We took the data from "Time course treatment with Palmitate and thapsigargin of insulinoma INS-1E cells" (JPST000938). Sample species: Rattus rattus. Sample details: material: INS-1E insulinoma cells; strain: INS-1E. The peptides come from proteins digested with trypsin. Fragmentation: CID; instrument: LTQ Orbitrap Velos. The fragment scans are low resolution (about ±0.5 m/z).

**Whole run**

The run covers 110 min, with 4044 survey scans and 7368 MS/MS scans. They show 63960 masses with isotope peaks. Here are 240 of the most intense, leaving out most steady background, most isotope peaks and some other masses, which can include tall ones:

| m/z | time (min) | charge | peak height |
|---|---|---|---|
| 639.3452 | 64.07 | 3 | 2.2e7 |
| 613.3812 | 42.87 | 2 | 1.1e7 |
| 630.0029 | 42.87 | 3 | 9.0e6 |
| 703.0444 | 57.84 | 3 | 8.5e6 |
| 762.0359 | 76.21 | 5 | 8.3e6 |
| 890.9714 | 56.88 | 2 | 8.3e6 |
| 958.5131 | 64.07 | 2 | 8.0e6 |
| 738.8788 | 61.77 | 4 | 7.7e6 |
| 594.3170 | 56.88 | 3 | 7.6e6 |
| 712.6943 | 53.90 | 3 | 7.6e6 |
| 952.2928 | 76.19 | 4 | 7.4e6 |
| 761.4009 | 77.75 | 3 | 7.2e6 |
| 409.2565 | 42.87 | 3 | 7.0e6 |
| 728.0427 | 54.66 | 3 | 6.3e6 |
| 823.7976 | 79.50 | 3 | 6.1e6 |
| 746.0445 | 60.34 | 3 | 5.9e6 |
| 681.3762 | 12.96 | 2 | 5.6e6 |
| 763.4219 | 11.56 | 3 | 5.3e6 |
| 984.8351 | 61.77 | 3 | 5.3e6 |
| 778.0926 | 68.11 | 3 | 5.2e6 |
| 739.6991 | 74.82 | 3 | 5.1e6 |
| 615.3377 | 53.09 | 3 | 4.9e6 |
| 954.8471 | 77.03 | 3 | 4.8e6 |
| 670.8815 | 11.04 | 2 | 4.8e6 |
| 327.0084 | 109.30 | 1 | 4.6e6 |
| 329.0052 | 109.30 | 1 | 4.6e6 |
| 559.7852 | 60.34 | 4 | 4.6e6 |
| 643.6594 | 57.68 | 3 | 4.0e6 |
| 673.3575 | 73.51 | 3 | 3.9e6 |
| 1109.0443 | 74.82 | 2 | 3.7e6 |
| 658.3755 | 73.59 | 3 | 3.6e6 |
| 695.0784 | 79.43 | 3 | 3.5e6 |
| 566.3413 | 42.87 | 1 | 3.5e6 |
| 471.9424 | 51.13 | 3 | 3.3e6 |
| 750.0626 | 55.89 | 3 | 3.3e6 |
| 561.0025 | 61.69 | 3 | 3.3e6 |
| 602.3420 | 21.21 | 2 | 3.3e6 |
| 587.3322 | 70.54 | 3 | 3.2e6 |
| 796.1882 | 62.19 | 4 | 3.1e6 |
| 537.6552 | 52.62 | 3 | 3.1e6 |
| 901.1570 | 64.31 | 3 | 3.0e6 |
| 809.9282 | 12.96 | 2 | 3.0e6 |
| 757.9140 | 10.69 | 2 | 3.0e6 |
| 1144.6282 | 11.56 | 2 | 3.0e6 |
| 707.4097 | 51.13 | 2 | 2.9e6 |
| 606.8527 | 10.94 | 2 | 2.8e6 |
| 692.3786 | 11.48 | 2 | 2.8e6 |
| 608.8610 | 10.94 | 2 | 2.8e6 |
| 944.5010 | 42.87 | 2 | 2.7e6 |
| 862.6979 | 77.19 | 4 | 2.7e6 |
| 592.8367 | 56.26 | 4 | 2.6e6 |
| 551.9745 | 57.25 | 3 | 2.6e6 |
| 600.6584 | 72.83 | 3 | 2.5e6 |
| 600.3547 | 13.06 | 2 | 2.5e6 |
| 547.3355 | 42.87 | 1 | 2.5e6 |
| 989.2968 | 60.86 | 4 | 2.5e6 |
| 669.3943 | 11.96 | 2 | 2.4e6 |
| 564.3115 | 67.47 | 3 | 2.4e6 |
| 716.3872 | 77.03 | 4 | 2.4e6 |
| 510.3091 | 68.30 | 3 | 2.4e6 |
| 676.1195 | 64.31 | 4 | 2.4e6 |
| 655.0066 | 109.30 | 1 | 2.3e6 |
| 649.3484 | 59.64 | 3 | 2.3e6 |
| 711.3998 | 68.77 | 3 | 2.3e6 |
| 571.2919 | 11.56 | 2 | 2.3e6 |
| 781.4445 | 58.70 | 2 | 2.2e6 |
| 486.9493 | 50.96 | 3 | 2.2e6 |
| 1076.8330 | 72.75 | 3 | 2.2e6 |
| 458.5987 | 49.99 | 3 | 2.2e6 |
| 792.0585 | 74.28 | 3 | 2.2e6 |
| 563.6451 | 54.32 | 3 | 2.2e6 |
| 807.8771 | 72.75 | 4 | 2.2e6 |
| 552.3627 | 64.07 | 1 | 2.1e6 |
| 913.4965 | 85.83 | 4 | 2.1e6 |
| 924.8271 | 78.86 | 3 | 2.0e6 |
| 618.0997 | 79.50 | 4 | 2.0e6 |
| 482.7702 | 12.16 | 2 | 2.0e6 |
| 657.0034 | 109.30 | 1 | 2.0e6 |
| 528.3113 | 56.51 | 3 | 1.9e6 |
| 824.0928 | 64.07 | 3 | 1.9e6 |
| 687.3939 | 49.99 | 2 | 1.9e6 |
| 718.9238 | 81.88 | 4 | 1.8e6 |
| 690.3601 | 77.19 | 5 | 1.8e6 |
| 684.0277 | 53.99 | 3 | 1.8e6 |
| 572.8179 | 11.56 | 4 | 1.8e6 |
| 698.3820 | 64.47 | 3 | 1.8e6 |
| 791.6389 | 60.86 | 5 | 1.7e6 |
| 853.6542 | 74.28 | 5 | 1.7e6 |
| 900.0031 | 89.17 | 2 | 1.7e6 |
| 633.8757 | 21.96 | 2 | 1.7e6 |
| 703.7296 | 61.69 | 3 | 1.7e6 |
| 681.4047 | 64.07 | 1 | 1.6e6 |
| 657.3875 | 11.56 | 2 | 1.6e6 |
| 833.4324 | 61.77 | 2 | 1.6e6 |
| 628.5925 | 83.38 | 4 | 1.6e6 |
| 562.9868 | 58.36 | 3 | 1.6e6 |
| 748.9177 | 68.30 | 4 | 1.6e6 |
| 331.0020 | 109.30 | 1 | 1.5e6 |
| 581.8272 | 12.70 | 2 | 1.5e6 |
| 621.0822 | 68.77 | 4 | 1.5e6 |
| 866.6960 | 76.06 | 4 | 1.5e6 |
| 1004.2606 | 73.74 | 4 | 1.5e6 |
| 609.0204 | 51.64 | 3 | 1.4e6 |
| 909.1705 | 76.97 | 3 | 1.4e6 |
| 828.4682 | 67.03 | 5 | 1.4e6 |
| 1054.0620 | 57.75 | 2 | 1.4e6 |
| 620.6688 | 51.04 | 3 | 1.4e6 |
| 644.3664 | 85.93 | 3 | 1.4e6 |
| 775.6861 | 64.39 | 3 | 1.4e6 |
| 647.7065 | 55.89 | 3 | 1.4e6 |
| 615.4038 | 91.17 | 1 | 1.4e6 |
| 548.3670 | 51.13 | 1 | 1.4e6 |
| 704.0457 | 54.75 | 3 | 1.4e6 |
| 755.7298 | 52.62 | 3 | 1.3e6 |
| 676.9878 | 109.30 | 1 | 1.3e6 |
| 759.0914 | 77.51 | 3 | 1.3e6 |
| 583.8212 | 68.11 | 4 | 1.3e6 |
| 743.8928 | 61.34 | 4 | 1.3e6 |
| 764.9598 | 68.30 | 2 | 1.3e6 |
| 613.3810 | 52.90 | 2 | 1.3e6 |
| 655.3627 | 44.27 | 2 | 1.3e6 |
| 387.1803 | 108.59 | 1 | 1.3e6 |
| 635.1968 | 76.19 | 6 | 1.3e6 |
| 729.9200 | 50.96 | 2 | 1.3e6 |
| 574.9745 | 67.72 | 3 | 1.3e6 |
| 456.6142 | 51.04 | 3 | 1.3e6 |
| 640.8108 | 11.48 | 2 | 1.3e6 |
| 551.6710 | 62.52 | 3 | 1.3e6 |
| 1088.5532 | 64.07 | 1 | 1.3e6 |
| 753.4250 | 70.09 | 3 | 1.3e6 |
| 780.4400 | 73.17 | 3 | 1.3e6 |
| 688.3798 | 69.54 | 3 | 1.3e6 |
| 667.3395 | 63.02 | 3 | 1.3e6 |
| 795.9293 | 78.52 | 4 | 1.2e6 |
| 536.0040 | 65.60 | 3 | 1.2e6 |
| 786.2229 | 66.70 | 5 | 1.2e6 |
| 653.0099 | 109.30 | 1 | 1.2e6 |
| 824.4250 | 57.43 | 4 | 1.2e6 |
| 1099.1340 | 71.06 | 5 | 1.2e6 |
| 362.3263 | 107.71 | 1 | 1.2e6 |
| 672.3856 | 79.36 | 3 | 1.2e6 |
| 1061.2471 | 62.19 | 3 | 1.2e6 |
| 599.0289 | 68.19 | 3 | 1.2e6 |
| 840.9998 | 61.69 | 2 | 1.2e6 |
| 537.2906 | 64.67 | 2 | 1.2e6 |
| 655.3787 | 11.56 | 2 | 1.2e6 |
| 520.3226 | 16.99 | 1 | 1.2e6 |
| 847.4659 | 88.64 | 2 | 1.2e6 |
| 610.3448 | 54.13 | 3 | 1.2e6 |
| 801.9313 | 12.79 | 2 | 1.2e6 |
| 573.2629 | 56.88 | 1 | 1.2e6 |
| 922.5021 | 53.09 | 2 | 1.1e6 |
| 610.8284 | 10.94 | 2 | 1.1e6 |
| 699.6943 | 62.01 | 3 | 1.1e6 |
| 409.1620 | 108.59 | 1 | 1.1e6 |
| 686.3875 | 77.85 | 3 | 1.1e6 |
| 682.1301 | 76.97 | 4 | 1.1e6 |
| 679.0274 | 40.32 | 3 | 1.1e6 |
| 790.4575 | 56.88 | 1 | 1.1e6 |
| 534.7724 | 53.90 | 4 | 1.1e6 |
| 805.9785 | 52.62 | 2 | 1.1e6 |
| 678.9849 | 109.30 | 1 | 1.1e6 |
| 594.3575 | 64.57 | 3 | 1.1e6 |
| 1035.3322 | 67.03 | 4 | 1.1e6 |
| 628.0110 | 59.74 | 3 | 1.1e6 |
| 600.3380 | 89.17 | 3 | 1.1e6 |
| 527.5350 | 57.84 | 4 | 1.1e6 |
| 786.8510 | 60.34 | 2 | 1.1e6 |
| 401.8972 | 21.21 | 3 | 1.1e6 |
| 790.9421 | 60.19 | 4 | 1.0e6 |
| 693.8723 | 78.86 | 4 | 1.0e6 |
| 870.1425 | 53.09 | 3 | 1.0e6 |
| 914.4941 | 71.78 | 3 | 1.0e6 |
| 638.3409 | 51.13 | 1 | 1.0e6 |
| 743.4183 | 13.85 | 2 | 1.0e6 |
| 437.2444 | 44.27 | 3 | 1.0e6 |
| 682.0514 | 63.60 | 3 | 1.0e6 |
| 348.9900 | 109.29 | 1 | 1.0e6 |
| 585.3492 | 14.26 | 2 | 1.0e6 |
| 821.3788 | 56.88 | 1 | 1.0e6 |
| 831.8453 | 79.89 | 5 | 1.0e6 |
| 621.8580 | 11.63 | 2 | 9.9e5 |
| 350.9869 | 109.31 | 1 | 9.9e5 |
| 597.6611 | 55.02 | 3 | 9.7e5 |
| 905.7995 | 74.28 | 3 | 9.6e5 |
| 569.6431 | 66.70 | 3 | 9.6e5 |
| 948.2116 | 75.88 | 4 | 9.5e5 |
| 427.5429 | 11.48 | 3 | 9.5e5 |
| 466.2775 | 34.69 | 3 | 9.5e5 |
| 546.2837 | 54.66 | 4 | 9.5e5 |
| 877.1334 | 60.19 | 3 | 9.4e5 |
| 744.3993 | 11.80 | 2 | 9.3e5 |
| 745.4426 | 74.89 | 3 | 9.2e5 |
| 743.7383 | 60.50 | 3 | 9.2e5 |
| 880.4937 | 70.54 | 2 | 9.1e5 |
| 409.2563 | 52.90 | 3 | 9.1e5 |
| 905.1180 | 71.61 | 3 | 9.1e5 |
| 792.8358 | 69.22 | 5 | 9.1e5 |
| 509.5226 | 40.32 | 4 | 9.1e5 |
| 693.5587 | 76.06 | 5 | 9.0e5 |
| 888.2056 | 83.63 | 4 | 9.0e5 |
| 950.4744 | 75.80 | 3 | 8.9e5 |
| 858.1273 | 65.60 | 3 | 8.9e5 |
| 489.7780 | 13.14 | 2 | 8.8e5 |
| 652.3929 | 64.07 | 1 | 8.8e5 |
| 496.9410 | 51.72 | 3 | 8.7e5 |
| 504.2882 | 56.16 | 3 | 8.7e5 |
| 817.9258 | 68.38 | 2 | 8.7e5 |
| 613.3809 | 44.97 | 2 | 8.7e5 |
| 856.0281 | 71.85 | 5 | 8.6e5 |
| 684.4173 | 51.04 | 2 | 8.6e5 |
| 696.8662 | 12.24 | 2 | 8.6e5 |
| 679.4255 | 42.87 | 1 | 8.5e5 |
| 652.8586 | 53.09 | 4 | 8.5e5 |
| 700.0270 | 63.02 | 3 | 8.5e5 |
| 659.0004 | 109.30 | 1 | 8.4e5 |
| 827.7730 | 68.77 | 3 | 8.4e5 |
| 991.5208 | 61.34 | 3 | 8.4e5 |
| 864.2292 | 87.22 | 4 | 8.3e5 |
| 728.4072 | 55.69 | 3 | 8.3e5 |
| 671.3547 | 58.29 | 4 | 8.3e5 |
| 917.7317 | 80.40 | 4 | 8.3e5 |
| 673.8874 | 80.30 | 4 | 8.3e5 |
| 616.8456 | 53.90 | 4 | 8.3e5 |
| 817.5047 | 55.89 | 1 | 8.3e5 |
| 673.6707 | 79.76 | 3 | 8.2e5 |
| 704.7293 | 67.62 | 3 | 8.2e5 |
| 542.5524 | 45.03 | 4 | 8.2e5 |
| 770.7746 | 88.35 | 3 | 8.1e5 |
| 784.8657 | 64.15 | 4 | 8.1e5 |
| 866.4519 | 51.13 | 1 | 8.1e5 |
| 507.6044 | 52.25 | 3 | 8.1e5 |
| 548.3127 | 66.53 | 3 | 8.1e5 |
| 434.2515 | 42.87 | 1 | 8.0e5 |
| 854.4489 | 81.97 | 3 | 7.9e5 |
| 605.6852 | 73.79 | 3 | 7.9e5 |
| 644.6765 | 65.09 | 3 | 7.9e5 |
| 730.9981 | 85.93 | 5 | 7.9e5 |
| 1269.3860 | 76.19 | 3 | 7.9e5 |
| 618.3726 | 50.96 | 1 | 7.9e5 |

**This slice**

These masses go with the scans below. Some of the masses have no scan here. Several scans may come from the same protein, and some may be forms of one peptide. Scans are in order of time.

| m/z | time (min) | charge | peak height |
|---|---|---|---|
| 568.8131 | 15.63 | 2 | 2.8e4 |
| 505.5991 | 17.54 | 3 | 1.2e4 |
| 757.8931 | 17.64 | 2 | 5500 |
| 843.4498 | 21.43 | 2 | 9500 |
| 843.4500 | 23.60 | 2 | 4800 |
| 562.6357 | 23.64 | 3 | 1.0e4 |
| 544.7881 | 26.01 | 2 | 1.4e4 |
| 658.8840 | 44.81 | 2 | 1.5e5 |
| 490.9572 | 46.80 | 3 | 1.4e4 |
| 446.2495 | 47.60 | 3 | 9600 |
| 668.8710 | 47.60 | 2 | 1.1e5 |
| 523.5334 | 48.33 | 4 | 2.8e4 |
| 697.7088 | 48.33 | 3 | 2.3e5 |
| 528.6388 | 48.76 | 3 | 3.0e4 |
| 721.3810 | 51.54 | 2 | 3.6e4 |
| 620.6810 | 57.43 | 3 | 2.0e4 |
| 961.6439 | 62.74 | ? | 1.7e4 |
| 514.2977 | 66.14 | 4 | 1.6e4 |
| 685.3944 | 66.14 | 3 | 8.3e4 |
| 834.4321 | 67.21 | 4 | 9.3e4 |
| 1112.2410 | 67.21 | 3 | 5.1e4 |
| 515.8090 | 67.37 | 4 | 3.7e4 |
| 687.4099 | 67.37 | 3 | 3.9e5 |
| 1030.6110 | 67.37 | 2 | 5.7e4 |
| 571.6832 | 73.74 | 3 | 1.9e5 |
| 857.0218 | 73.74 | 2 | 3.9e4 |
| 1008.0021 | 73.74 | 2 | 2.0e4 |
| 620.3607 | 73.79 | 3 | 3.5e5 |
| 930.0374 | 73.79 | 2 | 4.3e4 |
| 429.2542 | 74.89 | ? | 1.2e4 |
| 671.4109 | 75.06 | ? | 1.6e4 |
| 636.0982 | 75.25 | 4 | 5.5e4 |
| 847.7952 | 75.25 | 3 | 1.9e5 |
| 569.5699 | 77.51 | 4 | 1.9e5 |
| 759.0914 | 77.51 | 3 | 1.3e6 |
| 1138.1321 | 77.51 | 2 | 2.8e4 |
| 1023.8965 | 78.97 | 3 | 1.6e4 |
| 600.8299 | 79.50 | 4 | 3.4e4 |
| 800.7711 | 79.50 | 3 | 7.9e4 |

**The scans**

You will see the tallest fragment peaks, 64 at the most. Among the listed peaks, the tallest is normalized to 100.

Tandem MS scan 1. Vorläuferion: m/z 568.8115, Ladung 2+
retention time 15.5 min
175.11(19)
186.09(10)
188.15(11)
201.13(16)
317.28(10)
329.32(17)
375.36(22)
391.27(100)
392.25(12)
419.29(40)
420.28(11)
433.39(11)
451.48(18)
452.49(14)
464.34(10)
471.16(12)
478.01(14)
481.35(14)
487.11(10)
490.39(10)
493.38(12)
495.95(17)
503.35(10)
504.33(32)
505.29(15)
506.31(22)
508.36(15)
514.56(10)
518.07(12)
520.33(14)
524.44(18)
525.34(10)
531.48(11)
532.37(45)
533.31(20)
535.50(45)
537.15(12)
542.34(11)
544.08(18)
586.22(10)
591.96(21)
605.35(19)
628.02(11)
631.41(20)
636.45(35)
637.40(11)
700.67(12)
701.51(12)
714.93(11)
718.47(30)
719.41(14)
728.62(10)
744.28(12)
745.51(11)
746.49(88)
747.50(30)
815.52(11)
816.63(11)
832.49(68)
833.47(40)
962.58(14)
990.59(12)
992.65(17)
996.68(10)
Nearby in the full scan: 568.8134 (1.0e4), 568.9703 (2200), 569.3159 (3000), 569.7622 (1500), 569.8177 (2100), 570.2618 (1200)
Ions assigned:
y1 +R: 175.11
y4 +DSE: 506.31
y5 +V: 605.35
y6 +L: 718.47
b1 +[+304.2054]-N: 419.29
b2 +L: 532.37
b3 +V: 631.41
b4 +D: 746.49
b6 +SE: 962.58
b5-H2O: 815.52
a2: 504.33
y3 or a1: 391.27
b1 M+1: 420.28
b2 M+1: 533.31
y6 M+1: 719.41
b4 M+1: 747.50
Sequence: [+304.2054]-NLVDSER
Confidence in the match: high, 90%
Source protein: Teneurin transmembrane protein 3 (Tenm3, A0ABK0M886, Rattus norvegicus)

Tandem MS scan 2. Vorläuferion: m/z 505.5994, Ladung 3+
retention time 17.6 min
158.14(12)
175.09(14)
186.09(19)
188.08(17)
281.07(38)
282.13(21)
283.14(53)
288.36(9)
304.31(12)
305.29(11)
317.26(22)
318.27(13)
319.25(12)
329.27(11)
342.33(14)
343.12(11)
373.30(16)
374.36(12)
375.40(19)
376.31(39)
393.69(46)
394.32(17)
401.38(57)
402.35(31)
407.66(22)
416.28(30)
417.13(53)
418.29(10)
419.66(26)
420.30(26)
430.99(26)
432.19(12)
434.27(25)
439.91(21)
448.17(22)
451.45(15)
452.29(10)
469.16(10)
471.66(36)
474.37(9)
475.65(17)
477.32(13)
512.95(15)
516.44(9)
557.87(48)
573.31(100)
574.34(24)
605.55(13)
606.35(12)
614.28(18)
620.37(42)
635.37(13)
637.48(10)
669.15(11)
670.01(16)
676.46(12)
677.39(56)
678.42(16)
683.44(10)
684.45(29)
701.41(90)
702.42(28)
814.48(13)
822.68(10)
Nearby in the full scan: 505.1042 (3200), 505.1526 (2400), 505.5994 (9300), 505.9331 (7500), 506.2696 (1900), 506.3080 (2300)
Ions assigned:
y1 +R: 175.09
y2 +L: 288.36
y3 +L: 401.38
y4 +D: 516.44
y5 +G: 573.31
y6 +Q: 701.41
y9++ +EGH: 512.95
b1 +[+304.2054]-A: 376.31
b3 +DE: 620.37
b4 +G: 677.39
b5 +H: 814.48
b5++: 407.66
b6++ +Q: 471.66
b8++ +GD: 557.87
b9++ +L: 614.28
y1-NH3: 158.14
y5 M+1: 574.34
b4 M+1: 678.42
y6 M+1: 702.42
Sequence: [+304.2054]-ADEGHQGDLLR
Confidence in the match: very high, 99%
Source protein: Bromodomain PHD finger transcription factor (Bptf, A0A8I5ZVH2, Rattus norvegicus)

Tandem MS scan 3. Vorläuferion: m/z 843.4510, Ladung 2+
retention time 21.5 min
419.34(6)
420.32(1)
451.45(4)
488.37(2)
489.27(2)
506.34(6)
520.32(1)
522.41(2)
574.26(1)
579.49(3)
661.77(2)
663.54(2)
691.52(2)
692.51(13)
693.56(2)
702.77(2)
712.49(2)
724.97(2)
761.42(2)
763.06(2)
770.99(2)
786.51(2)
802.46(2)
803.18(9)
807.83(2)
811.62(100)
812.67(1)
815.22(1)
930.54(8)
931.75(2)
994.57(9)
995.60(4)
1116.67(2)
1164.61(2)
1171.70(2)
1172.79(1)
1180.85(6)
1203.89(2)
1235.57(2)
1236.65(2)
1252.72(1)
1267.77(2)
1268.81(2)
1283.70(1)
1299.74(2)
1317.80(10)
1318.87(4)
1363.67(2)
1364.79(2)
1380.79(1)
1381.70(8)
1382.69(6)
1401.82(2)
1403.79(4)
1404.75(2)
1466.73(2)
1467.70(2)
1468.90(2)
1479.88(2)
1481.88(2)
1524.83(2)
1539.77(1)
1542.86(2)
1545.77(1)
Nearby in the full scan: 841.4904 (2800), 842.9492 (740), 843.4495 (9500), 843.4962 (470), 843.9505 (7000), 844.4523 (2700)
Ions assigned:
y1 +K[+304.2054]: 451.45
y3 +GA: 579.49
y4 +L: 692.51
y8: 1180.85
y9 +S: 1267.77
b1 +[+304.2054]-N: 419.34
b2 +S: 506.34
b6: 994.57
b9 +LGA: 1235.57
b1 M+1: 420.32
y4 M+1: 693.56
b6 M+1: 995.60
b9 M+1: 1236.65
Sequence: [+304.2054]-NSPM[+15.9949]EDLGAK[+304.2054]
Confidence in the match: very high, 99%
Source protein: TBC1 domain family member 9B (Tbc1d9b, F1LRL4, Rattus norvegicus)

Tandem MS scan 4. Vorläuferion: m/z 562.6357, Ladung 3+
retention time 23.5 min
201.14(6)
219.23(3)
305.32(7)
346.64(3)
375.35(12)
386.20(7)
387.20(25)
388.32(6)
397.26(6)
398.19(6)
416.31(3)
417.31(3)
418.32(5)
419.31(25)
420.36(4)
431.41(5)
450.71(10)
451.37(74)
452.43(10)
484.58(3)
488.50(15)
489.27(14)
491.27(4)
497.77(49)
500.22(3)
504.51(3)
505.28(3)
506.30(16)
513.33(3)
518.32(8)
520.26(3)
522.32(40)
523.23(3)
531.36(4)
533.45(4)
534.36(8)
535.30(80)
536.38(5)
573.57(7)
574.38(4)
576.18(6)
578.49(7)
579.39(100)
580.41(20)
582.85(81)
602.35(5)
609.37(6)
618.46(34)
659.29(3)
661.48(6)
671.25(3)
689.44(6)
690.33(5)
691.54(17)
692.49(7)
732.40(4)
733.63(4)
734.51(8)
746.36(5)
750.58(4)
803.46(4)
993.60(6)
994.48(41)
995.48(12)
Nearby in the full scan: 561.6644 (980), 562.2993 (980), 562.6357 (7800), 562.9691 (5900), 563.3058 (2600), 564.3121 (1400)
Same neutral mass as scan 3, in a different charge state, but 2 min later. The peaks in common include scan 3's b1, b2, b6, y1 and y3.
Ions assigned:
y1 +K[+304.2054]: 451.37
y2 +A: 522.32
y3 +G: 579.39
b1 +[+304.2054]-N: 419.31
b2 +S: 506.30
b6: 994.48
b6++: 497.77
b8++ +LG: 582.85
b9++ +A: 618.46
b4-H2O: 732.40
b1 M+1: 420.36
y1 M+1: 452.43
y2 M+1: 523.23
y3 M+1: 580.41
b6 M+1: 995.48
Sequence: [+304.2054]-NSPM[+15.9949]EDLGAK[+304.2054]
Confidence in the match: very high, 99%
Source protein: TBC1 domain family member 9B (Tbc1d9b, F1LRL4, Rattus norvegicus)

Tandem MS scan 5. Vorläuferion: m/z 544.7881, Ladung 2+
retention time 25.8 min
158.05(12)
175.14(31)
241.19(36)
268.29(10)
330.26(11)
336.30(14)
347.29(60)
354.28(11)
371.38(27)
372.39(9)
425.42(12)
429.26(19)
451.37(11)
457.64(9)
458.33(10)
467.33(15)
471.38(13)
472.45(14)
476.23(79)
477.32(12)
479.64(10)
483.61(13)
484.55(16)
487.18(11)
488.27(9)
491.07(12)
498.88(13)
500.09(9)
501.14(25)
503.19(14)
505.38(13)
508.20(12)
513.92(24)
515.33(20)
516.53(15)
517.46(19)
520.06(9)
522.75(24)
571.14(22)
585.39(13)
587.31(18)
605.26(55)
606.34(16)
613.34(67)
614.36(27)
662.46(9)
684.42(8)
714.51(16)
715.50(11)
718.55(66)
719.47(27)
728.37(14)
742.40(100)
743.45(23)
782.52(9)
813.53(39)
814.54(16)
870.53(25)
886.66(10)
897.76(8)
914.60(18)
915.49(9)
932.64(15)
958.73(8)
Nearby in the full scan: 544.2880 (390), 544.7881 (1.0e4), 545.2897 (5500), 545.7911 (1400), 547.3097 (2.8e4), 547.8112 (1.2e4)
Ions assigned:
y1 +R: 175.14
y3 +AT: 347.29
y4 +E: 476.23
y5 +E: 605.26
y6 +L: 718.55
b3 +[+42.0106]-ATR: 371.38
b4 +L: 484.55
b5 +E: 613.34
b6 +E: 742.40
b7 +A: 813.53
b8 +T: 914.60
y3-NH3: 330.26
b3-NH3: 354.28
b4-NH3: 467.33
b3 M+1: 372.39
y4 M+1: 477.32
y5 M+1: 606.34
b5 M+1: 614.36
y6 M+1: 719.47
b6 M+1: 743.45
b7 M+1: 814.54
b8 M+1: 915.49
Sequence: [+42.0106]-ATRLEEATR
Confidence in the match: very high, 99%
Source protein: Taxilin gamma (Txlng, A0A0G2QC39, Rattus norvegicus)

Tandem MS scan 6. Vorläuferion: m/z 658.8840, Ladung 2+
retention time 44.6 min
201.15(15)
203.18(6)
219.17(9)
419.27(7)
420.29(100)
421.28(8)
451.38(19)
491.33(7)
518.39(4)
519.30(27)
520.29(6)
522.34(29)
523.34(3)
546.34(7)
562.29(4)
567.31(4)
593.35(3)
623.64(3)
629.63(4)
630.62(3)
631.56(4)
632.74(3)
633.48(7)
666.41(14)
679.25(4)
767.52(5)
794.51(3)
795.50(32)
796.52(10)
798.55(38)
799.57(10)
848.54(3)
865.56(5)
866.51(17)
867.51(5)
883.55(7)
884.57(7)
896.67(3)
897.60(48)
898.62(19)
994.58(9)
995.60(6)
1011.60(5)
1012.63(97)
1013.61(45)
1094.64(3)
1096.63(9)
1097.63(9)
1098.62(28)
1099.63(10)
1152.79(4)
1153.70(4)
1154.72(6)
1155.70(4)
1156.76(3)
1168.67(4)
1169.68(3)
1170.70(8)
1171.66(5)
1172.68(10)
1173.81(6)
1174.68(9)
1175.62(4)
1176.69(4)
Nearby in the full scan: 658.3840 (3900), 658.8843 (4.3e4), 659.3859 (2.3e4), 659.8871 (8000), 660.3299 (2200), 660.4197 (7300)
Ions assigned: -
Sequence: none found

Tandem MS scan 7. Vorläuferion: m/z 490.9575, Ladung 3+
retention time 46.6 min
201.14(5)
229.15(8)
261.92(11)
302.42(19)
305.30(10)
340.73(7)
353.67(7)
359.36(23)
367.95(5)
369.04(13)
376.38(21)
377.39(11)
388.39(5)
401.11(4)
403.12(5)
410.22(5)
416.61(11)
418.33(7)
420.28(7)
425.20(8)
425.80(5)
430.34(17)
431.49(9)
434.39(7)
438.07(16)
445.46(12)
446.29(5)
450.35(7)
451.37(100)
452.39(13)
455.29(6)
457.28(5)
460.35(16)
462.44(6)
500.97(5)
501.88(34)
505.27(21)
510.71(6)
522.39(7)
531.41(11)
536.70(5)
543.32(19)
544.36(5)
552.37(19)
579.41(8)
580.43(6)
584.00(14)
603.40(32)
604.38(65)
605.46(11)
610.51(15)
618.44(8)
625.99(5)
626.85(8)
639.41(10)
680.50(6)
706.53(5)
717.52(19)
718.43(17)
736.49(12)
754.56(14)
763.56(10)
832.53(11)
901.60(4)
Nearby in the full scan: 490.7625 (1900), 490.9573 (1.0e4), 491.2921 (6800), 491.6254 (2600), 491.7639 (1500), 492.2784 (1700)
Ions assigned:
y1 +K[+304.2054]: 451.37
y2 +T: 552.37
y3 +S: 639.41
y4 +D: 754.56
b1 +[+304.2054]-A: 376.38
b2 +E: 505.27
b3 +V: 604.38
b4 +L: 717.52
b4++: 359.36
b5 +D: 832.53
b6++ +S: 460.35
y4-H2O: 736.49
b7-H2O++: 501.88
y1 M+1: 452.39
b3 M+1: 605.46
Sequence: [+304.2054]-AEVLDSTK[+304.2054]
Confidence in the match: very high, 99%
Source protein: Cytochrome b-c1 complex subunit Rieske, mitochondrial (Uqcrfs1, P20788, Rattus norvegicus)

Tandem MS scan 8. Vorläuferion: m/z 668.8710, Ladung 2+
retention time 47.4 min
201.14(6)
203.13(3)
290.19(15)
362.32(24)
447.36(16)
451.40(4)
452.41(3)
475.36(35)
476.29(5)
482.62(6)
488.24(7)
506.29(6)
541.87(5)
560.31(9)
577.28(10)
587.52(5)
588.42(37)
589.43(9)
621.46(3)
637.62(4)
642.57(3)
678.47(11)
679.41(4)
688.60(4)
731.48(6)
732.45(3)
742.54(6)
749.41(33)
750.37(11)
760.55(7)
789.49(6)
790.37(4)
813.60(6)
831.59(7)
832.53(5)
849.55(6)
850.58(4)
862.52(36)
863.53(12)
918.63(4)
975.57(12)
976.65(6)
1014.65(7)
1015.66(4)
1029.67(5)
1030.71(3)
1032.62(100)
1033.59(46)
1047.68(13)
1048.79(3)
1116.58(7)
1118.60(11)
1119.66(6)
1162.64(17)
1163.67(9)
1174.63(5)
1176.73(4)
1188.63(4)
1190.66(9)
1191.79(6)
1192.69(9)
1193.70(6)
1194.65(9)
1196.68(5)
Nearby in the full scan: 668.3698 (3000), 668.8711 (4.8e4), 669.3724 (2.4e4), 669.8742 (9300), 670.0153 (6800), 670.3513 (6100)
Ions assigned:
y2 +DR: 290.19
y4 +SE: 506.29
y5 +A: 577.28
y6 +T: 678.47
y7 +A: 749.41
y8 +L: 862.52
y9 +L: 975.57
b1 +[+304.2054]-G: 362.32
b2 +L: 475.36
b3 +L: 588.42
b5 +AT: 760.55
b6 +A: 831.59
b7 +S: 918.63
b8 +E: 1047.68
b9 +D: 1162.64
y7-H2O: 731.48
b5-H2O: 742.54
b6-H2O: 813.60
b8-H2O: 1029.67
a2: 447.36
y5-NH3 or a3: 560.31
b2 M+1: 476.29
b3 M+1: 589.43
y6 M+1: 679.41
y7 M+1: 750.37
b6 M+1: 832.53
y8 M+1: 863.53
y9 M+1: 976.65
b8-H2O M+1: 1030.71
b8 M+1: 1048.79
b9 M+1: 1163.67
Sequence: [+304.2054]-GLLATASEDR
Confidence in the match: very high, 99%
Source protein: tRNA (34-2'-O)-methyltransferase regulator WDR6 (Wdr6, Q5XFW6, Rattus norvegicus)

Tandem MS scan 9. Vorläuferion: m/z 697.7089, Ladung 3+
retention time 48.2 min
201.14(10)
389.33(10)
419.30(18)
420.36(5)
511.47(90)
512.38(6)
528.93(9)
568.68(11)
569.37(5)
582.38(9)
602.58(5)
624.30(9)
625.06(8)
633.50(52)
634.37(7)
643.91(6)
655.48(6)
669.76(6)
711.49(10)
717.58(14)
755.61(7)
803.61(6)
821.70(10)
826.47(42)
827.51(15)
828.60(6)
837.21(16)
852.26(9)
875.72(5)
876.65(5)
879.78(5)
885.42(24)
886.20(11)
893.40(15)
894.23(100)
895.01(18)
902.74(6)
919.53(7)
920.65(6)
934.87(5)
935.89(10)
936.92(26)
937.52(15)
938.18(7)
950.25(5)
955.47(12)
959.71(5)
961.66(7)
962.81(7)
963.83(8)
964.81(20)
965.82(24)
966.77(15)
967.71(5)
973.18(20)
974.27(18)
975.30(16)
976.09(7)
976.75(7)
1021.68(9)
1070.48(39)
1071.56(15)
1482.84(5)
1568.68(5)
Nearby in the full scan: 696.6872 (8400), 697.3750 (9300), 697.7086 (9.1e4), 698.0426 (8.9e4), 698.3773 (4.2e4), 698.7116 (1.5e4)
Ions assigned:
y3 +TLR: 389.33
y4 +K[+304.2054]: 821.70
y5 +L: 934.87
y6 +S: 1021.68
y6++: 511.47
y8++ +ED: 633.50
y10++ +ED: 755.61
y11++ +Y: 837.21
b1 +[+304.2054]-N: 419.30
b2 +Y: 582.38
b3 +E: 711.49
b4 +D: 826.47
b5 +E: 955.47
b6 +D: 1070.48
b9++ +SLK[+304.2054]: 852.26
b10++ +T: 902.74
y4-H2O: 803.61
y8-H2O++: 624.30
b5-H2O: 937.52
b10-H2O++: 893.40
b11-H2O++: 950.25
b1 M+1: 420.36
b4 M+1: 827.51
b6 M+1: 1071.56
Sequence: [+304.2054]-NYEDEDSLK[+304.2054]TLR
Confidence in the match: very high, 99%
Source protein: DNA topoisomerase 2 (Top2a, A0A8I6ADA9, Rattus norvegicus)

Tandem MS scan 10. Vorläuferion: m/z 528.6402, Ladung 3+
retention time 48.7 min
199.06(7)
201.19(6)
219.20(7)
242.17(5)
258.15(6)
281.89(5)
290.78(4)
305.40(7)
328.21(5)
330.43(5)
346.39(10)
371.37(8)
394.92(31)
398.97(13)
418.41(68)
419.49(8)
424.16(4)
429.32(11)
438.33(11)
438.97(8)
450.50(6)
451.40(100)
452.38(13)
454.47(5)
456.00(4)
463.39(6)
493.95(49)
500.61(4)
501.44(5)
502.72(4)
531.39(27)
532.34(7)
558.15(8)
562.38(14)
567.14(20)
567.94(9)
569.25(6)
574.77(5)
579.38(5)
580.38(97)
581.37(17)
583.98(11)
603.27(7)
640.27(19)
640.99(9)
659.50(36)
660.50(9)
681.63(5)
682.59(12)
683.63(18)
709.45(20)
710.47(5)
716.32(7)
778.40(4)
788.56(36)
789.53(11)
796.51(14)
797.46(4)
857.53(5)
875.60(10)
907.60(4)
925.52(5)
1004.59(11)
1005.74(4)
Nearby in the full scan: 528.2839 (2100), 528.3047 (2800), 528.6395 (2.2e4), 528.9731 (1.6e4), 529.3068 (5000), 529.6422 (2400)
Ions assigned:
y1 +K[+304.2054]: 451.40
y2 +E: 580.38
y2++: 290.78
y3 +E: 709.45
y4 +S: 796.51
y4++: 398.97
y5 +E: 925.52
y5++: 463.39
y7++ +LQ: 583.98
b1 +[+304.2054]-I: 418.41
b2 +L: 531.39
b3 +Q: 659.50
b4 +E: 788.56
b4++: 394.92
b5 +S: 875.60
b5++: 438.33
b6 +E: 1004.59
y2-H2O: 562.38
b5-H2O: 857.53
b5-H2O++: 429.32
b6-H2O++: 493.95
b1 M+1: 419.49
y1 M+1: 452.38
b2 M+1: 532.34
y2 M+1: 581.37
b3 M+1: 660.50
y3 M+1: 710.47
b4 M+1: 789.53
y4 M+1: 797.46
b6 M+1: 1005.74
Sequence: [+304.2054]-ILQESEEK[+304.2054]
Confidence in the match: very high, 99%
Source protein: Protein PIGBOS1 (Pigbos1, C0HLN0, Rattus norvegicus)

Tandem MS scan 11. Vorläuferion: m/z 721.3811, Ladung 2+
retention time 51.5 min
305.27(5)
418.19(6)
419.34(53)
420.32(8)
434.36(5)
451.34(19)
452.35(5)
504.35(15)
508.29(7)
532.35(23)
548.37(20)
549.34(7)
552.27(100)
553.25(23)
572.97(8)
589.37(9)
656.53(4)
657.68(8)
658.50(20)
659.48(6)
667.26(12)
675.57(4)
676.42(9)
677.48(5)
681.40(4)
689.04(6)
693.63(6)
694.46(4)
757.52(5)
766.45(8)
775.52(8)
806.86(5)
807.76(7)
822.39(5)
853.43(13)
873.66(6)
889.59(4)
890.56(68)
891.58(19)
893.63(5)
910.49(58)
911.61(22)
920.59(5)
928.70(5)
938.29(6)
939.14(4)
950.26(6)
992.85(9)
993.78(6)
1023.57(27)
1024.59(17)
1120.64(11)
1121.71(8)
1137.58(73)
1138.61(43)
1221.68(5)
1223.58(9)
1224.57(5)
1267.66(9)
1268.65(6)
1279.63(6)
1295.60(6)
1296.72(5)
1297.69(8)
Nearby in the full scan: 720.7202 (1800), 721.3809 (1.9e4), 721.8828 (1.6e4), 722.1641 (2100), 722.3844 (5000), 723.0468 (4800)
Ions assigned:
y3 +FER: 451.34
y4 +T: 552.27
y5 +D: 667.26
y6 +V: 766.45
y7 +S: 853.43
y8 +G: 910.49
y9 +I: 1023.57
b1 +[+304.2054]-N: 419.34
b2 +I: 532.35
b3 +G: 589.37
b4 +S: 676.42
b5 +V: 775.52
b6 +D: 890.56
b9 +TFE: 1267.66
b4-H2O: 658.50
b5-H2O: 757.52
b8-H2O: 1120.64
a2: 504.35
b1 M+1: 420.32
y3 M+1: 452.35
y4 M+1: 553.25
b6 M+1: 891.58
y8 M+1: 911.61
y9 M+1: 1024.59
b9 M+1: 1268.65
Sequence: [+304.2054]-NIGSVDTFER
Confidence in the match: very high, 99%
Source protein: AFG3 like matrix AAA peptidase subunit 2 (Afg3l2, F1LN92, Rattus norvegicus)

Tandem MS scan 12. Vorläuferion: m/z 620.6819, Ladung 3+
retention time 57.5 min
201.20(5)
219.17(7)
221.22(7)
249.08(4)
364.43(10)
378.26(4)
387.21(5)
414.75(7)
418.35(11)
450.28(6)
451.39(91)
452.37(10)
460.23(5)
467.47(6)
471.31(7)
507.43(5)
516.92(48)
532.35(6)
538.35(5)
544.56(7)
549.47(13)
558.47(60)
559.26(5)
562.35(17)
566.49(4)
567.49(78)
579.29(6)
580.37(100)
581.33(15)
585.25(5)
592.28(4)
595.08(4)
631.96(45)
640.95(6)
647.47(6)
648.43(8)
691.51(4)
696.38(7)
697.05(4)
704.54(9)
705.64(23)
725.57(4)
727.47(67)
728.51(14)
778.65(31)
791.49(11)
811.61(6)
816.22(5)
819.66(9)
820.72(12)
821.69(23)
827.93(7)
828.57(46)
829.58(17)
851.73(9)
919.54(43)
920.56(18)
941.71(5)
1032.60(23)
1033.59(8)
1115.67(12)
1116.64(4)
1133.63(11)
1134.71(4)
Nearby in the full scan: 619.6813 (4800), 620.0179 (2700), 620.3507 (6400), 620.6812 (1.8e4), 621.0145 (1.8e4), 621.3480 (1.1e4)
Ions assigned:
y1 +K[+304.2054]: 451.39
y2 +E: 580.37
y3 +F: 727.47
y3++: 364.43
y4 +T: 828.57
y4++: 414.75
y5 +I: 941.71
y5++: 471.31
b1 +[+304.2054]-L: 418.35
b2 +N: 532.35
b3 +D: 647.47
b4 +G: 704.54
b5 +S: 791.49
b6 +Q: 919.54
b6++: 460.23
b7 +I: 1032.60
b7++: 516.92
b8 +T: 1133.63
b8++: 567.49
b9++ +F: 640.95
b10++ +E: 705.64
y2-H2O: 562.35
b8-H2O: 1115.67
b8-H2O++: 558.47
b9-H2O++: 631.96
b10-H2O++: 696.38
y1 M+1: 452.37
y2 M+1: 581.33
y3 M+1: 728.51
y4 M+1: 829.58
b6 M+1: 920.56
b7 M+1: 1033.59
b8 M+1: 1134.71
Sequence: [+304.2054]-LNDGSQITFEK[+304.2054]
Confidence in the match: very high, 99%
Source protein: Apoptosis-inducing factor 1, mitochondrial (Aifm1, Q9JM53, Rattus norvegicus)

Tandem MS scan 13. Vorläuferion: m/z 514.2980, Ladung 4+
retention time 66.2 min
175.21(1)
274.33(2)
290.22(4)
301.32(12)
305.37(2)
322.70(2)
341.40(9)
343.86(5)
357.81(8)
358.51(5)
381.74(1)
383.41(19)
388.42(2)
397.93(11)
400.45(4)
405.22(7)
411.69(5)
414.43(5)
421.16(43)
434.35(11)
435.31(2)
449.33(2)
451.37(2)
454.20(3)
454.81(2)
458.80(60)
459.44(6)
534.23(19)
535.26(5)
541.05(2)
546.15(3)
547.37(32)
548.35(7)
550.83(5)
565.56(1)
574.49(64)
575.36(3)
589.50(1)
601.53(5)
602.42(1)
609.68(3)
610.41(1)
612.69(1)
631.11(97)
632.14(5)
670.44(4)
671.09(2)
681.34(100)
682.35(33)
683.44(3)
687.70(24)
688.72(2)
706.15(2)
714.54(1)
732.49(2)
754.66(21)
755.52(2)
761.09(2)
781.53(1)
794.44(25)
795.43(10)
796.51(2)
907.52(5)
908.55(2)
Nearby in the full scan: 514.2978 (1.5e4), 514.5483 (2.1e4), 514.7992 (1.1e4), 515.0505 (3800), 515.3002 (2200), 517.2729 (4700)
Ions assigned:
y2 +DR: 290.22
y3 +D: 405.22
y4 +E: 534.23
y5 +F: 681.34
y5++: 341.40
y6 +I: 794.44
y6++: 397.93
y7 +I: 907.52
y7++: 454.20
y8++ +K[+304.2054]: 670.44
y10++ +PA: 754.66
b1 +[+304.2054]-E: 434.35
b2 +I: 547.37
b5++ +PAK[+304.2054]: 574.49
b6++ +I: 631.11
b7++ +I: 687.70
b1 M+1: 435.31
y4 M+1: 535.26
b2 M+1: 548.35
y5 M+1: 682.35
y6 M+1: 795.43
y7 M+1: 908.55
Sequence: [+304.2054]-EIPAK[+304.2054]IIFEDDR
Confidence in the match: very high, 99%
Source protein: Adenosine 5'-monophosphoramidase HINT1 (Hint1, P62959, Rattus norvegicus)

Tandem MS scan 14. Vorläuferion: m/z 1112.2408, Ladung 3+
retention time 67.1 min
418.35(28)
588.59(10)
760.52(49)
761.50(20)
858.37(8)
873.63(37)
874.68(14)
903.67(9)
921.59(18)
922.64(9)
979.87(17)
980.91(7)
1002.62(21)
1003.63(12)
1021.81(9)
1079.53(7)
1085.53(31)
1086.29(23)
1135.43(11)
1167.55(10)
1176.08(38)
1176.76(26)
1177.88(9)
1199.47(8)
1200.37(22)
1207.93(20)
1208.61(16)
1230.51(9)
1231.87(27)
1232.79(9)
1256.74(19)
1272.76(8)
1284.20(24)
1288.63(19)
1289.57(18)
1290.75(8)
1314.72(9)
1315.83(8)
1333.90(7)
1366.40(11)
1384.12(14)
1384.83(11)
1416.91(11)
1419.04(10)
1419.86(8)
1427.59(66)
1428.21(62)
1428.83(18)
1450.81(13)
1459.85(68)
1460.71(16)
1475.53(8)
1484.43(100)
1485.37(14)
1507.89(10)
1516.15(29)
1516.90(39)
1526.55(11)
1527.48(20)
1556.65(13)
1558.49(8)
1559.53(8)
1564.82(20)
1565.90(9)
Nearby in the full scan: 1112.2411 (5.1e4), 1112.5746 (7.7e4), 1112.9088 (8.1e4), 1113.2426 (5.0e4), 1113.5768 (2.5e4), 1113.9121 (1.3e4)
Ions assigned:
y7: 760.52
y8 +L: 873.63
y9 +E: 1002.62
y21++: 1207.93
b1 +[+304.2054]-I: 418.35
b6: 921.59
b8 +VR: 1176.76
b13++: 858.37
b15++ +NE: 979.87
b19++: 1231.87
b20++ +L: 1288.63
y7 M+1: 761.50
y8 M+1: 874.68
b6 M+1: 922.64
y9 M+1: 1003.63
b8 M+1: 1177.88
Sequence: [+304.2054]-ISTVSEVRIPAQENEM[+15.9949]EVELPVSTNSR
Confidence in the match: high, 90%
Source protein: Kinesin-like protein KIF2C (Kif2c, Q62909, Rattus norvegicus)

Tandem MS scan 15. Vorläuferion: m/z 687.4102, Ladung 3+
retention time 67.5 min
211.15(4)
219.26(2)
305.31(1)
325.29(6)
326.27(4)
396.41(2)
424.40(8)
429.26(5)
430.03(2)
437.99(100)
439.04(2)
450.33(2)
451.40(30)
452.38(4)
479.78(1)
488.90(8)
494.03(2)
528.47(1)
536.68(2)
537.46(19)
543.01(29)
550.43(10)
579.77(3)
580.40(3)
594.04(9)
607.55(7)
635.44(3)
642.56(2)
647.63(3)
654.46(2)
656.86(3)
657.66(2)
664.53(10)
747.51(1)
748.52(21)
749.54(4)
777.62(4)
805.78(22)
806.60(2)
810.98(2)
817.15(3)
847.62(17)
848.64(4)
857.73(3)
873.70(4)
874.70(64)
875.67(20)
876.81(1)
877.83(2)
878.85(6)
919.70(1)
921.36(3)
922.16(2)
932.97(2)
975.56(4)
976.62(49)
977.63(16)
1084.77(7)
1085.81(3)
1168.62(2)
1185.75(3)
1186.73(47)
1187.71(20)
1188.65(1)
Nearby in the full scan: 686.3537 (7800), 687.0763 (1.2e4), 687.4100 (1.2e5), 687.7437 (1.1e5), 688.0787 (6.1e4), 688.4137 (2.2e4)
Ions assigned:
y1 +K[+304.2054]: 451.40
y2 +V: 550.43
y3 +N: 664.53
y4 +L: 777.62
y5 +P: 874.70
y5++: 437.99
y7 +PI: 1084.77
y7++: 543.01
y8++ +E: 607.55
b4: 635.44
b5 +I: 748.52
b6 +V: 847.62
b6++: 424.40
b7 +E: 976.62
b7++: 488.90
b8++ +P: 537.46
b9 +I: 1186.73
b9++: 594.04
b10++ +P: 642.56
b13++ +LNV: 805.78
y1 M+1: 452.38
b5 M+1: 749.54
b6 M+1: 848.64
y5 M+1: 875.67
b7 M+1: 977.63
y7 M+1: 1085.81
b9 M+1: 1187.71
Sequence: [+304.2054]-TGDGIVEPIPLNVK[+304.2054]
Confidence in the match: very high, 99%
Source protein: G patch domain-containing protein 11 (Gpatch11, F1LV52, Rattus norvegicus)

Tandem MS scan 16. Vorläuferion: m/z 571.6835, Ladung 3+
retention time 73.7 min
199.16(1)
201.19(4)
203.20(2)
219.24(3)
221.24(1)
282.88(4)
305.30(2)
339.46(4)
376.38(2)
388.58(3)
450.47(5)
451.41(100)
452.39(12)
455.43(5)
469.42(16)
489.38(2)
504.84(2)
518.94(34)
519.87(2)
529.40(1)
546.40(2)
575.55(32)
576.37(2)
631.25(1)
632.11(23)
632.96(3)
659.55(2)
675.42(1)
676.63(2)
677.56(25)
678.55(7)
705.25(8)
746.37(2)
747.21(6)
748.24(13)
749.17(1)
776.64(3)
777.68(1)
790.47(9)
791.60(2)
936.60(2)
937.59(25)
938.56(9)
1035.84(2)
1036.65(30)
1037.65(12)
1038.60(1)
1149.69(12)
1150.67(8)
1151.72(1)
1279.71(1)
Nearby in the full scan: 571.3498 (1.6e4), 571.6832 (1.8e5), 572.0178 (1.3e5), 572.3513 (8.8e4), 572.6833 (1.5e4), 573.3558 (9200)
Ions assigned:
y1 +K[+304.2054]: 451.41
y2++ +L: 282.88
y3 +L: 677.56
y3++: 339.46
y4 +V: 776.64
b1 +[+304.2054]-A: 376.38
b2 +I: 489.38
b3 +G: 546.40
b4 +E: 675.42
b5 +D: 790.47
b6 +F: 937.59
b6++: 469.42
b7 +V: 1036.65
b7++: 518.94
b8 +L: 1149.69
b8++: 575.55
b9++ +L: 632.11
y1 M+1: 452.39
y3 M+1: 678.55
y4 M+1: 777.68
b5 M+1: 791.60
b6 M+1: 938.56
b7 M+1: 1037.65
b8 M+1: 1150.67
Sequence: [+304.2054]-AIGEDFVLLK[+304.2054]
Confidence in the match: very high, 99%
Source protein: non-specific serine/threonine protein kinase (Mink1, F1LN69, Rattus norvegicus)

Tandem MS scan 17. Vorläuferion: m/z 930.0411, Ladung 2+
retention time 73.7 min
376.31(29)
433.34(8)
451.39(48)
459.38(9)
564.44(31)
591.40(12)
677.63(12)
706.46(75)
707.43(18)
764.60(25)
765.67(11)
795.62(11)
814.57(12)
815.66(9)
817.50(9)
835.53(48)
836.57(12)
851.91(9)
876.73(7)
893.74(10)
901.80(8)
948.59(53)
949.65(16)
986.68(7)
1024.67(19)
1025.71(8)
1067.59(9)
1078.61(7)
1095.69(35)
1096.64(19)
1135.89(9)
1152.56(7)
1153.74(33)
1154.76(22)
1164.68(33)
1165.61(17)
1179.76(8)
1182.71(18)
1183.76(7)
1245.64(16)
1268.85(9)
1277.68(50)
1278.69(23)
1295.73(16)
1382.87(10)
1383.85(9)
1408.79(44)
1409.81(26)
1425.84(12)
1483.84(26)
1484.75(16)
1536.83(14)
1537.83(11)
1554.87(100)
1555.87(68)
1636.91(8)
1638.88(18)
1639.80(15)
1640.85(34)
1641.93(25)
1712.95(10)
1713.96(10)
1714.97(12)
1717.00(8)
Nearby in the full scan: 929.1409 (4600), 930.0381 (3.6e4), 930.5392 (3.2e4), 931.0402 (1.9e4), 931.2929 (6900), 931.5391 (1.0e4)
Ions assigned:
y1 +K[+304.2054]: 451.39
y2 +L: 564.44
y3 +I: 677.63
y4 +S: 764.60
y6 +IF: 1024.67
y7 +E: 1153.74
y8 +D: 1268.85
y9 +N: 1382.87
y10 +T: 1483.84
b1 +[+304.2054]-A: 376.31
b3 +TN: 591.40
b4 +D: 706.46
b5 +E: 835.53
b6 +I: 948.59
b7 +F: 1095.69
b8 +S: 1182.71
b9 +I: 1295.73
b10 +L: 1408.79
y1-H2O: 433.34
y5-H2O: 893.74
b2-H2O: 459.38
b5-H2O: 817.50
b7-NH3: 1078.61
b8-H2O: 1164.68
b9-H2O: 1277.68
a7: 1067.59
b4 M+1: 707.43
y4 M+1: 765.67
b5 M+1: 836.57
b6 M+1: 949.65
y6 M+1: 1025.71
b7 M+1: 1096.64
y7 M+1: 1154.76
b8 M+1: 1183.76
y9 M+1: 1383.85
b10 M+1: 1409.81
y10 M+1: 1484.75
Sequence: [+304.2054]-ATNDEIFSILK[+304.2054]
Confidence in the match: very high, 99%
Source protein: Nuclear cap-binding protein subunit 1 (Ncbp1, Q56A27, Rattus norvegicus)

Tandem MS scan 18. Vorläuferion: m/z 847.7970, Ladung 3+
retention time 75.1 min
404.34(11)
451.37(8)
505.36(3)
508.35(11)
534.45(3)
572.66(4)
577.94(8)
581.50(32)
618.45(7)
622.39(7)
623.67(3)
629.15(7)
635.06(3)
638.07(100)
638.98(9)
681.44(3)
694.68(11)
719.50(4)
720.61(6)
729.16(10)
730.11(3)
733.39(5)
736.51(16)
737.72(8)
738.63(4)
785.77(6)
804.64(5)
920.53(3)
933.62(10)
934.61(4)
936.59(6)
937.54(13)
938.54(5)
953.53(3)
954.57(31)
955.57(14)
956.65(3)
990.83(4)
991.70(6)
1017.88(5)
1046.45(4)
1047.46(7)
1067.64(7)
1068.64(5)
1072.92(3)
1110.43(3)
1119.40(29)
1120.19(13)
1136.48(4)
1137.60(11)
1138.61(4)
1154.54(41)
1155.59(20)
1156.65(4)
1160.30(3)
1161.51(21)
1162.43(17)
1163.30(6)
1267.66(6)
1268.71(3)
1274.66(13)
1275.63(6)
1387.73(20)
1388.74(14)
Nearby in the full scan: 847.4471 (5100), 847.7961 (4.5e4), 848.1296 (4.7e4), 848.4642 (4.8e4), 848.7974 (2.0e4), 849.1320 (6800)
Ions assigned:
y1 +K[+304.2054]: 451.37
y2 +G: 508.35
y3 +N: 622.39
y4 +N: 736.51
y5 +W[+31.9898]: 954.57
y6 +I: 1067.64
y6++: 534.45
y7 +S: 1154.54
y7++: 577.94
y8 +I: 1267.66
b1 +[+304.2054]-V: 404.34
b2 +T: 505.36
b3 +I: 618.45
b4 +D: 733.39
b5 +A: 804.64
b6 +E: 933.62
b7 +N: 1047.46
b8 +N: 1161.51
b8++: 581.50
b9 +L: 1274.66
b9++: 638.07
b10 +I: 1387.73
b10++: 694.68
y4-NH3: 719.50
y5-H2O: 936.59
y5-NH3: 937.54
y7-NH3: 1137.60
b11-H2O++: 729.16
b6 M+1: 934.61
y5-NH3 M+1: 938.54
y5 M+1: 955.57
y6 M+1: 1068.64
y7-NH3 M+1: 1138.61
y7 M+1: 1155.59
b8 M+1: 1162.43
y8 M+1: 1268.71
b9 M+1: 1275.63
b10 M+1: 1388.74
Sequence: [+304.2054]-VTIDAENNLISIW[+31.9898]NNGK[+304.2054]
Confidence in the match: high, 90%
Source protein: DNA topoisomerase 2 (Top2a, A0A8I6ADA9, Rattus norvegicus)

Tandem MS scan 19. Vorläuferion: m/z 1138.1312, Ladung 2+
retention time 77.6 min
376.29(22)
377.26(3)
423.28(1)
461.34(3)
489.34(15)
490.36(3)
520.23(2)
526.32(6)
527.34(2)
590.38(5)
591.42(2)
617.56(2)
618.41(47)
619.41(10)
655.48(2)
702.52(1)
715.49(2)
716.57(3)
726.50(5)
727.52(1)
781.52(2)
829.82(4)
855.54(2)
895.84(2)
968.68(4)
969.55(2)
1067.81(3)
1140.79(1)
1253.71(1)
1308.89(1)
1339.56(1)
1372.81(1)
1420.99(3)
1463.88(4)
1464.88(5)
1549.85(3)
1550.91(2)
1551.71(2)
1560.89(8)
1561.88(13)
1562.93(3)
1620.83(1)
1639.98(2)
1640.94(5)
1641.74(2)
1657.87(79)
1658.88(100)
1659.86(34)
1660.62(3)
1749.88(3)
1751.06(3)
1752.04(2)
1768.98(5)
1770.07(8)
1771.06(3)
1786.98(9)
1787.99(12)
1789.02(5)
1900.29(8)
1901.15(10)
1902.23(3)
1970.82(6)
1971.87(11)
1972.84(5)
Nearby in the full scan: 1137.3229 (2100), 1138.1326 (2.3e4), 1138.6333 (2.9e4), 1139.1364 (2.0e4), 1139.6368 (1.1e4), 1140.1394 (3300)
Ions assigned:
y4: 526.32
y5 +E: 655.48
y6 +A: 726.50
y7 +E: 855.54
y8 +I: 968.68
y11 +DAV: 1253.71
y13 +PL: 1463.88
y14 +P: 1560.89
y15 +P: 1657.87
y16 +E: 1786.98
y17 +I: 1900.29
b1 +[+304.2054]-A: 376.29
b2 +I: 489.34
b3 +E: 618.41
b4 +P: 715.49
b11: 1420.99
b12 +E: 1549.85
b14 +AE: 1749.88
y15-NH3: 1640.94
y16-H2O: 1768.98
y16-NH3: 1770.07
a2: 461.34
a3: 590.38
b1 M+1: 377.26
b2 M+1: 490.36
y4 M+1: 527.34
b3 M+1: 619.41
y6 M+1: 727.52
y8 M+1: 969.55
y13 M+1: 1464.88
b12 M+1: 1550.91
y15 M+1: 1658.88
b14 M+1: 1751.06
y16-NH3 M+1: 1771.06
y16 M+1: 1787.99
y17 M+1: 1901.15
Sequence: [+304.2054]-AIEPPPLDAVIEAEHTLR
Confidence in the match: very high, 99%
Source protein: ATP-dependent RNA helicase A (Dhx9, A0A8I6ABZ7, Rattus norvegicus)

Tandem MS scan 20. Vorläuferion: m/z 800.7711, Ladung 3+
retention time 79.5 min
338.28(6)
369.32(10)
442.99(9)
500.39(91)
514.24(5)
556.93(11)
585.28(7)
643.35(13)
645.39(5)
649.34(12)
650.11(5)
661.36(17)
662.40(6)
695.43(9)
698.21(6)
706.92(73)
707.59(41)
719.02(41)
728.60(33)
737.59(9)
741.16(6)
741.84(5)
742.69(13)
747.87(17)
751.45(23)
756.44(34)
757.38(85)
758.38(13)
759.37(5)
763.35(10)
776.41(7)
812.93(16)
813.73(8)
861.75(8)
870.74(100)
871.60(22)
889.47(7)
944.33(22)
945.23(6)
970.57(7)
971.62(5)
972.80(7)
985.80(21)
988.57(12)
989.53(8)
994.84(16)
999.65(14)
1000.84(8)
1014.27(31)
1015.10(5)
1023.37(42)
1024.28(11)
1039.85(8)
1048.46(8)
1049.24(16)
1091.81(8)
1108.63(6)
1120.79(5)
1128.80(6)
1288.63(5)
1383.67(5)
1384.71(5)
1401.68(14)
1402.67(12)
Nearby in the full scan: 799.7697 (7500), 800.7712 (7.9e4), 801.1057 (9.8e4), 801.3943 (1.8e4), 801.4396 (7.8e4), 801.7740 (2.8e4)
Ions assigned:
y5: 514.24
y6 +F: 661.36
y7 +D: 776.41
y8 +I: 889.47
y9 +V: 988.57
y12 +GQD: 1288.63
y13 +L: 1401.68
b1 +[+304.2054]-K[+304.2054]: 737.59
b1++: 369.32
b2++ +F: 442.99
b3 +D: 999.65
b3++: 500.39
b4++ +L: 556.93
b5++ +G: 585.28
b6++ +Q: 649.34
b7++ +D: 706.92
b8++ +V: 756.44
b9++ +I: 812.93
b10++ +D: 870.74
b11++ +F: 944.33
b12++ +T: 994.84
b13++ +G: 1023.37
b14++ +H: 1091.81
b15+++ +S: 757.38
y3-H2O: 338.28
y6-H2O: 643.35
y9-H2O: 970.57
y13-H2O: 1383.67
b12-H2O++: 985.80
b13-H2O++: 1014.27
b8-H2O++ or b8-NH3++: 747.87
y6 M+1: 662.40
y9 M+1: 989.53
b3 M+1: 1000.84
y13-H2O M+1: 1384.71
y13 M+1: 1402.67
Sequence: [+304.2054]-K[+304.2054]FDLGQDVIDFTGHSL
Confidence in the match: very high, 99%
Source protein: Rab GDP dissociation inhibitor beta (Gdi2, P50399, Rattus norvegicus)

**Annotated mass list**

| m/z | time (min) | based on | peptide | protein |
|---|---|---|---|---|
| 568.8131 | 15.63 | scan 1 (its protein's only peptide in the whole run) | [+304.2054]-NLVDSER | Tenm3 (rests on one peptide) |
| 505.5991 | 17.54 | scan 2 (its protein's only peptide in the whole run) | [+304.2054]-ADEGHQGDLLR | Bptf (rests on one peptide) |
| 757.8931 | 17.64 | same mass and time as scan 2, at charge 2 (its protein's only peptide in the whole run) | [+304.2054]-ADEGHQGDLLR | Bptf (rests on one peptide) |
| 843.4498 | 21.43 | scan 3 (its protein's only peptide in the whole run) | [+304.2054]-NSPM[+15.9949]EDLGAK[+304.2054] | Tbc1d9b (rests on one peptide) |
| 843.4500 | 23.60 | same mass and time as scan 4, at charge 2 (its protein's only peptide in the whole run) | [+304.2054]-NSPM[+15.9949]EDLGAK[+304.2054] | Tbc1d9b (rests on one peptide) |
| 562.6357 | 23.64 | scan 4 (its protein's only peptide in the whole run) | [+304.2054]-NSPM[+15.9949]EDLGAK[+304.2054] | Tbc1d9b (rests on one peptide) |
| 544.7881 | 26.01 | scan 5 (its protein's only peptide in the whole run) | [+42.0106]-ATRLEEATR | Txlng (rests on one peptide) |
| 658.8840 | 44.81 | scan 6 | unknown | - |
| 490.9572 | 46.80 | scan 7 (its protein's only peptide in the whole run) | [+304.2054]-AEVLDSTK[+304.2054] | Uqcrfs1 (rests on one peptide) |
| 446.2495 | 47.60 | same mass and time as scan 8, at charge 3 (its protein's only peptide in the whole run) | [+304.2054]-GLLATASEDR | Wdr6 (rests on one peptide) |
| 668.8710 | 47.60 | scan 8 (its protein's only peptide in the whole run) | [+304.2054]-GLLATASEDR | Wdr6 (rests on one peptide) |
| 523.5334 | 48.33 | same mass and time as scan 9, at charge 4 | [+304.2054]-NYEDEDSLK[+304.2054]TLR | Top2a |
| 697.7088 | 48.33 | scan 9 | [+304.2054]-NYEDEDSLK[+304.2054]TLR | Top2a |
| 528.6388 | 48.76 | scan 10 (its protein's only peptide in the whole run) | [+304.2054]-ILQESEEK[+304.2054] | Pigbos1 (rests on one peptide) |
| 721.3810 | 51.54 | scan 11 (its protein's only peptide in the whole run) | [+304.2054]-NIGSVDTFER | Afg3l2 (rests on one peptide) |
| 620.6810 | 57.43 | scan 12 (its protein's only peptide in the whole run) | [+304.2054]-LNDGSQITFEK[+304.2054] | Aifm1 (rests on one peptide) |
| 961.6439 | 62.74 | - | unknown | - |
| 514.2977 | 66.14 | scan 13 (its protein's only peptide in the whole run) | [+304.2054]-EIPAK[+304.2054]IIFEDDR | Hint1 (rests on one peptide) |
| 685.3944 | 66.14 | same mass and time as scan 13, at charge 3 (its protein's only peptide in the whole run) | [+304.2054]-EIPAK[+304.2054]IIFEDDR | Hint1 (rests on one peptide) |
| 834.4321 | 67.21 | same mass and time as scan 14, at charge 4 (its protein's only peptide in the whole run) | [+304.2054]-ISTVSEVRIPAQENEM[+15.9949]EVELPVSTNSR | Kif2c (rests on one peptide) |
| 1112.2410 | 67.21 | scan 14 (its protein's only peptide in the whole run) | [+304.2054]-ISTVSEVRIPAQENEM[+15.9949]EVELPVSTNSR | Kif2c (rests on one peptide) |
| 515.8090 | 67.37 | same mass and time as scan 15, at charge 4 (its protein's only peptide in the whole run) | [+304.2054]-TGDGIVEPIPLNVK[+304.2054] | Gpatch11 (rests on one peptide) |
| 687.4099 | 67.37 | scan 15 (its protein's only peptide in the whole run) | [+304.2054]-TGDGIVEPIPLNVK[+304.2054] | Gpatch11 (rests on one peptide) |
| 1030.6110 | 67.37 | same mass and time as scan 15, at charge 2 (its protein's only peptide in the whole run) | [+304.2054]-TGDGIVEPIPLNVK[+304.2054] | Gpatch11 (rests on one peptide) |
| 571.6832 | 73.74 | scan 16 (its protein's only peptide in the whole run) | [+304.2054]-AIGEDFVLLK[+304.2054] | Mink1 (rests on one peptide) |
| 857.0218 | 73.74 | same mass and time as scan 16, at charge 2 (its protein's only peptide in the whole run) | [+304.2054]-AIGEDFVLLK[+304.2054] | Mink1 (rests on one peptide) |
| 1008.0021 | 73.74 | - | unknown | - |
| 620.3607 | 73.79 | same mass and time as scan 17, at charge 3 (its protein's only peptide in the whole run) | [+304.2054]-ATNDEIFSILK[+304.2054] | Ncbp1 (rests on one peptide) |
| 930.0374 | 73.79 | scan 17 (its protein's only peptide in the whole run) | [+304.2054]-ATNDEIFSILK[+304.2054] | Ncbp1 (rests on one peptide) |
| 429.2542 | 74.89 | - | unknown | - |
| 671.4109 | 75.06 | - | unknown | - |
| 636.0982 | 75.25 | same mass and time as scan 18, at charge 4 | [+304.2054]-VTIDAENNLISIW[+31.9898]NNGK[+304.2054] | Top2a |
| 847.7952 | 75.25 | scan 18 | [+304.2054]-VTIDAENNLISIW[+31.9898]NNGK[+304.2054] | Top2a |
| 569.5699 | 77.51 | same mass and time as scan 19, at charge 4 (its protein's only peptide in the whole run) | [+304.2054]-AIEPPPLDAVIEAEHTLR | Dhx9 (rests on one peptide) |
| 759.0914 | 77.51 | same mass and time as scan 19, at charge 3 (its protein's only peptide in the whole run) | [+304.2054]-AIEPPPLDAVIEAEHTLR | Dhx9 (rests on one peptide) |
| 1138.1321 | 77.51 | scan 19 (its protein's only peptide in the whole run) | [+304.2054]-AIEPPPLDAVIEAEHTLR | Dhx9 (rests on one peptide) |
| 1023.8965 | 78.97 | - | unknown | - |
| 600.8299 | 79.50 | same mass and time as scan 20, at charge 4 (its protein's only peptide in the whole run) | [+304.2054]-K[+304.2054]FDLGQDVIDFTGHSL | Gdi2 (rests on one peptide) |
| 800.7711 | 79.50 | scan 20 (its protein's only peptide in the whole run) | [+304.2054]-K[+304.2054]FDLGQDVIDFTGHSL | Gdi2 (rests on one peptide) |

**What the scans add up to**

- Scans 9 and 18: 2 peptides of DNA topoisomerase 2 (Top2a, A0A8I6ADA9, Rattus norvegicus). These scans cover residues 119-135 and 533-544 of its 1541 residues.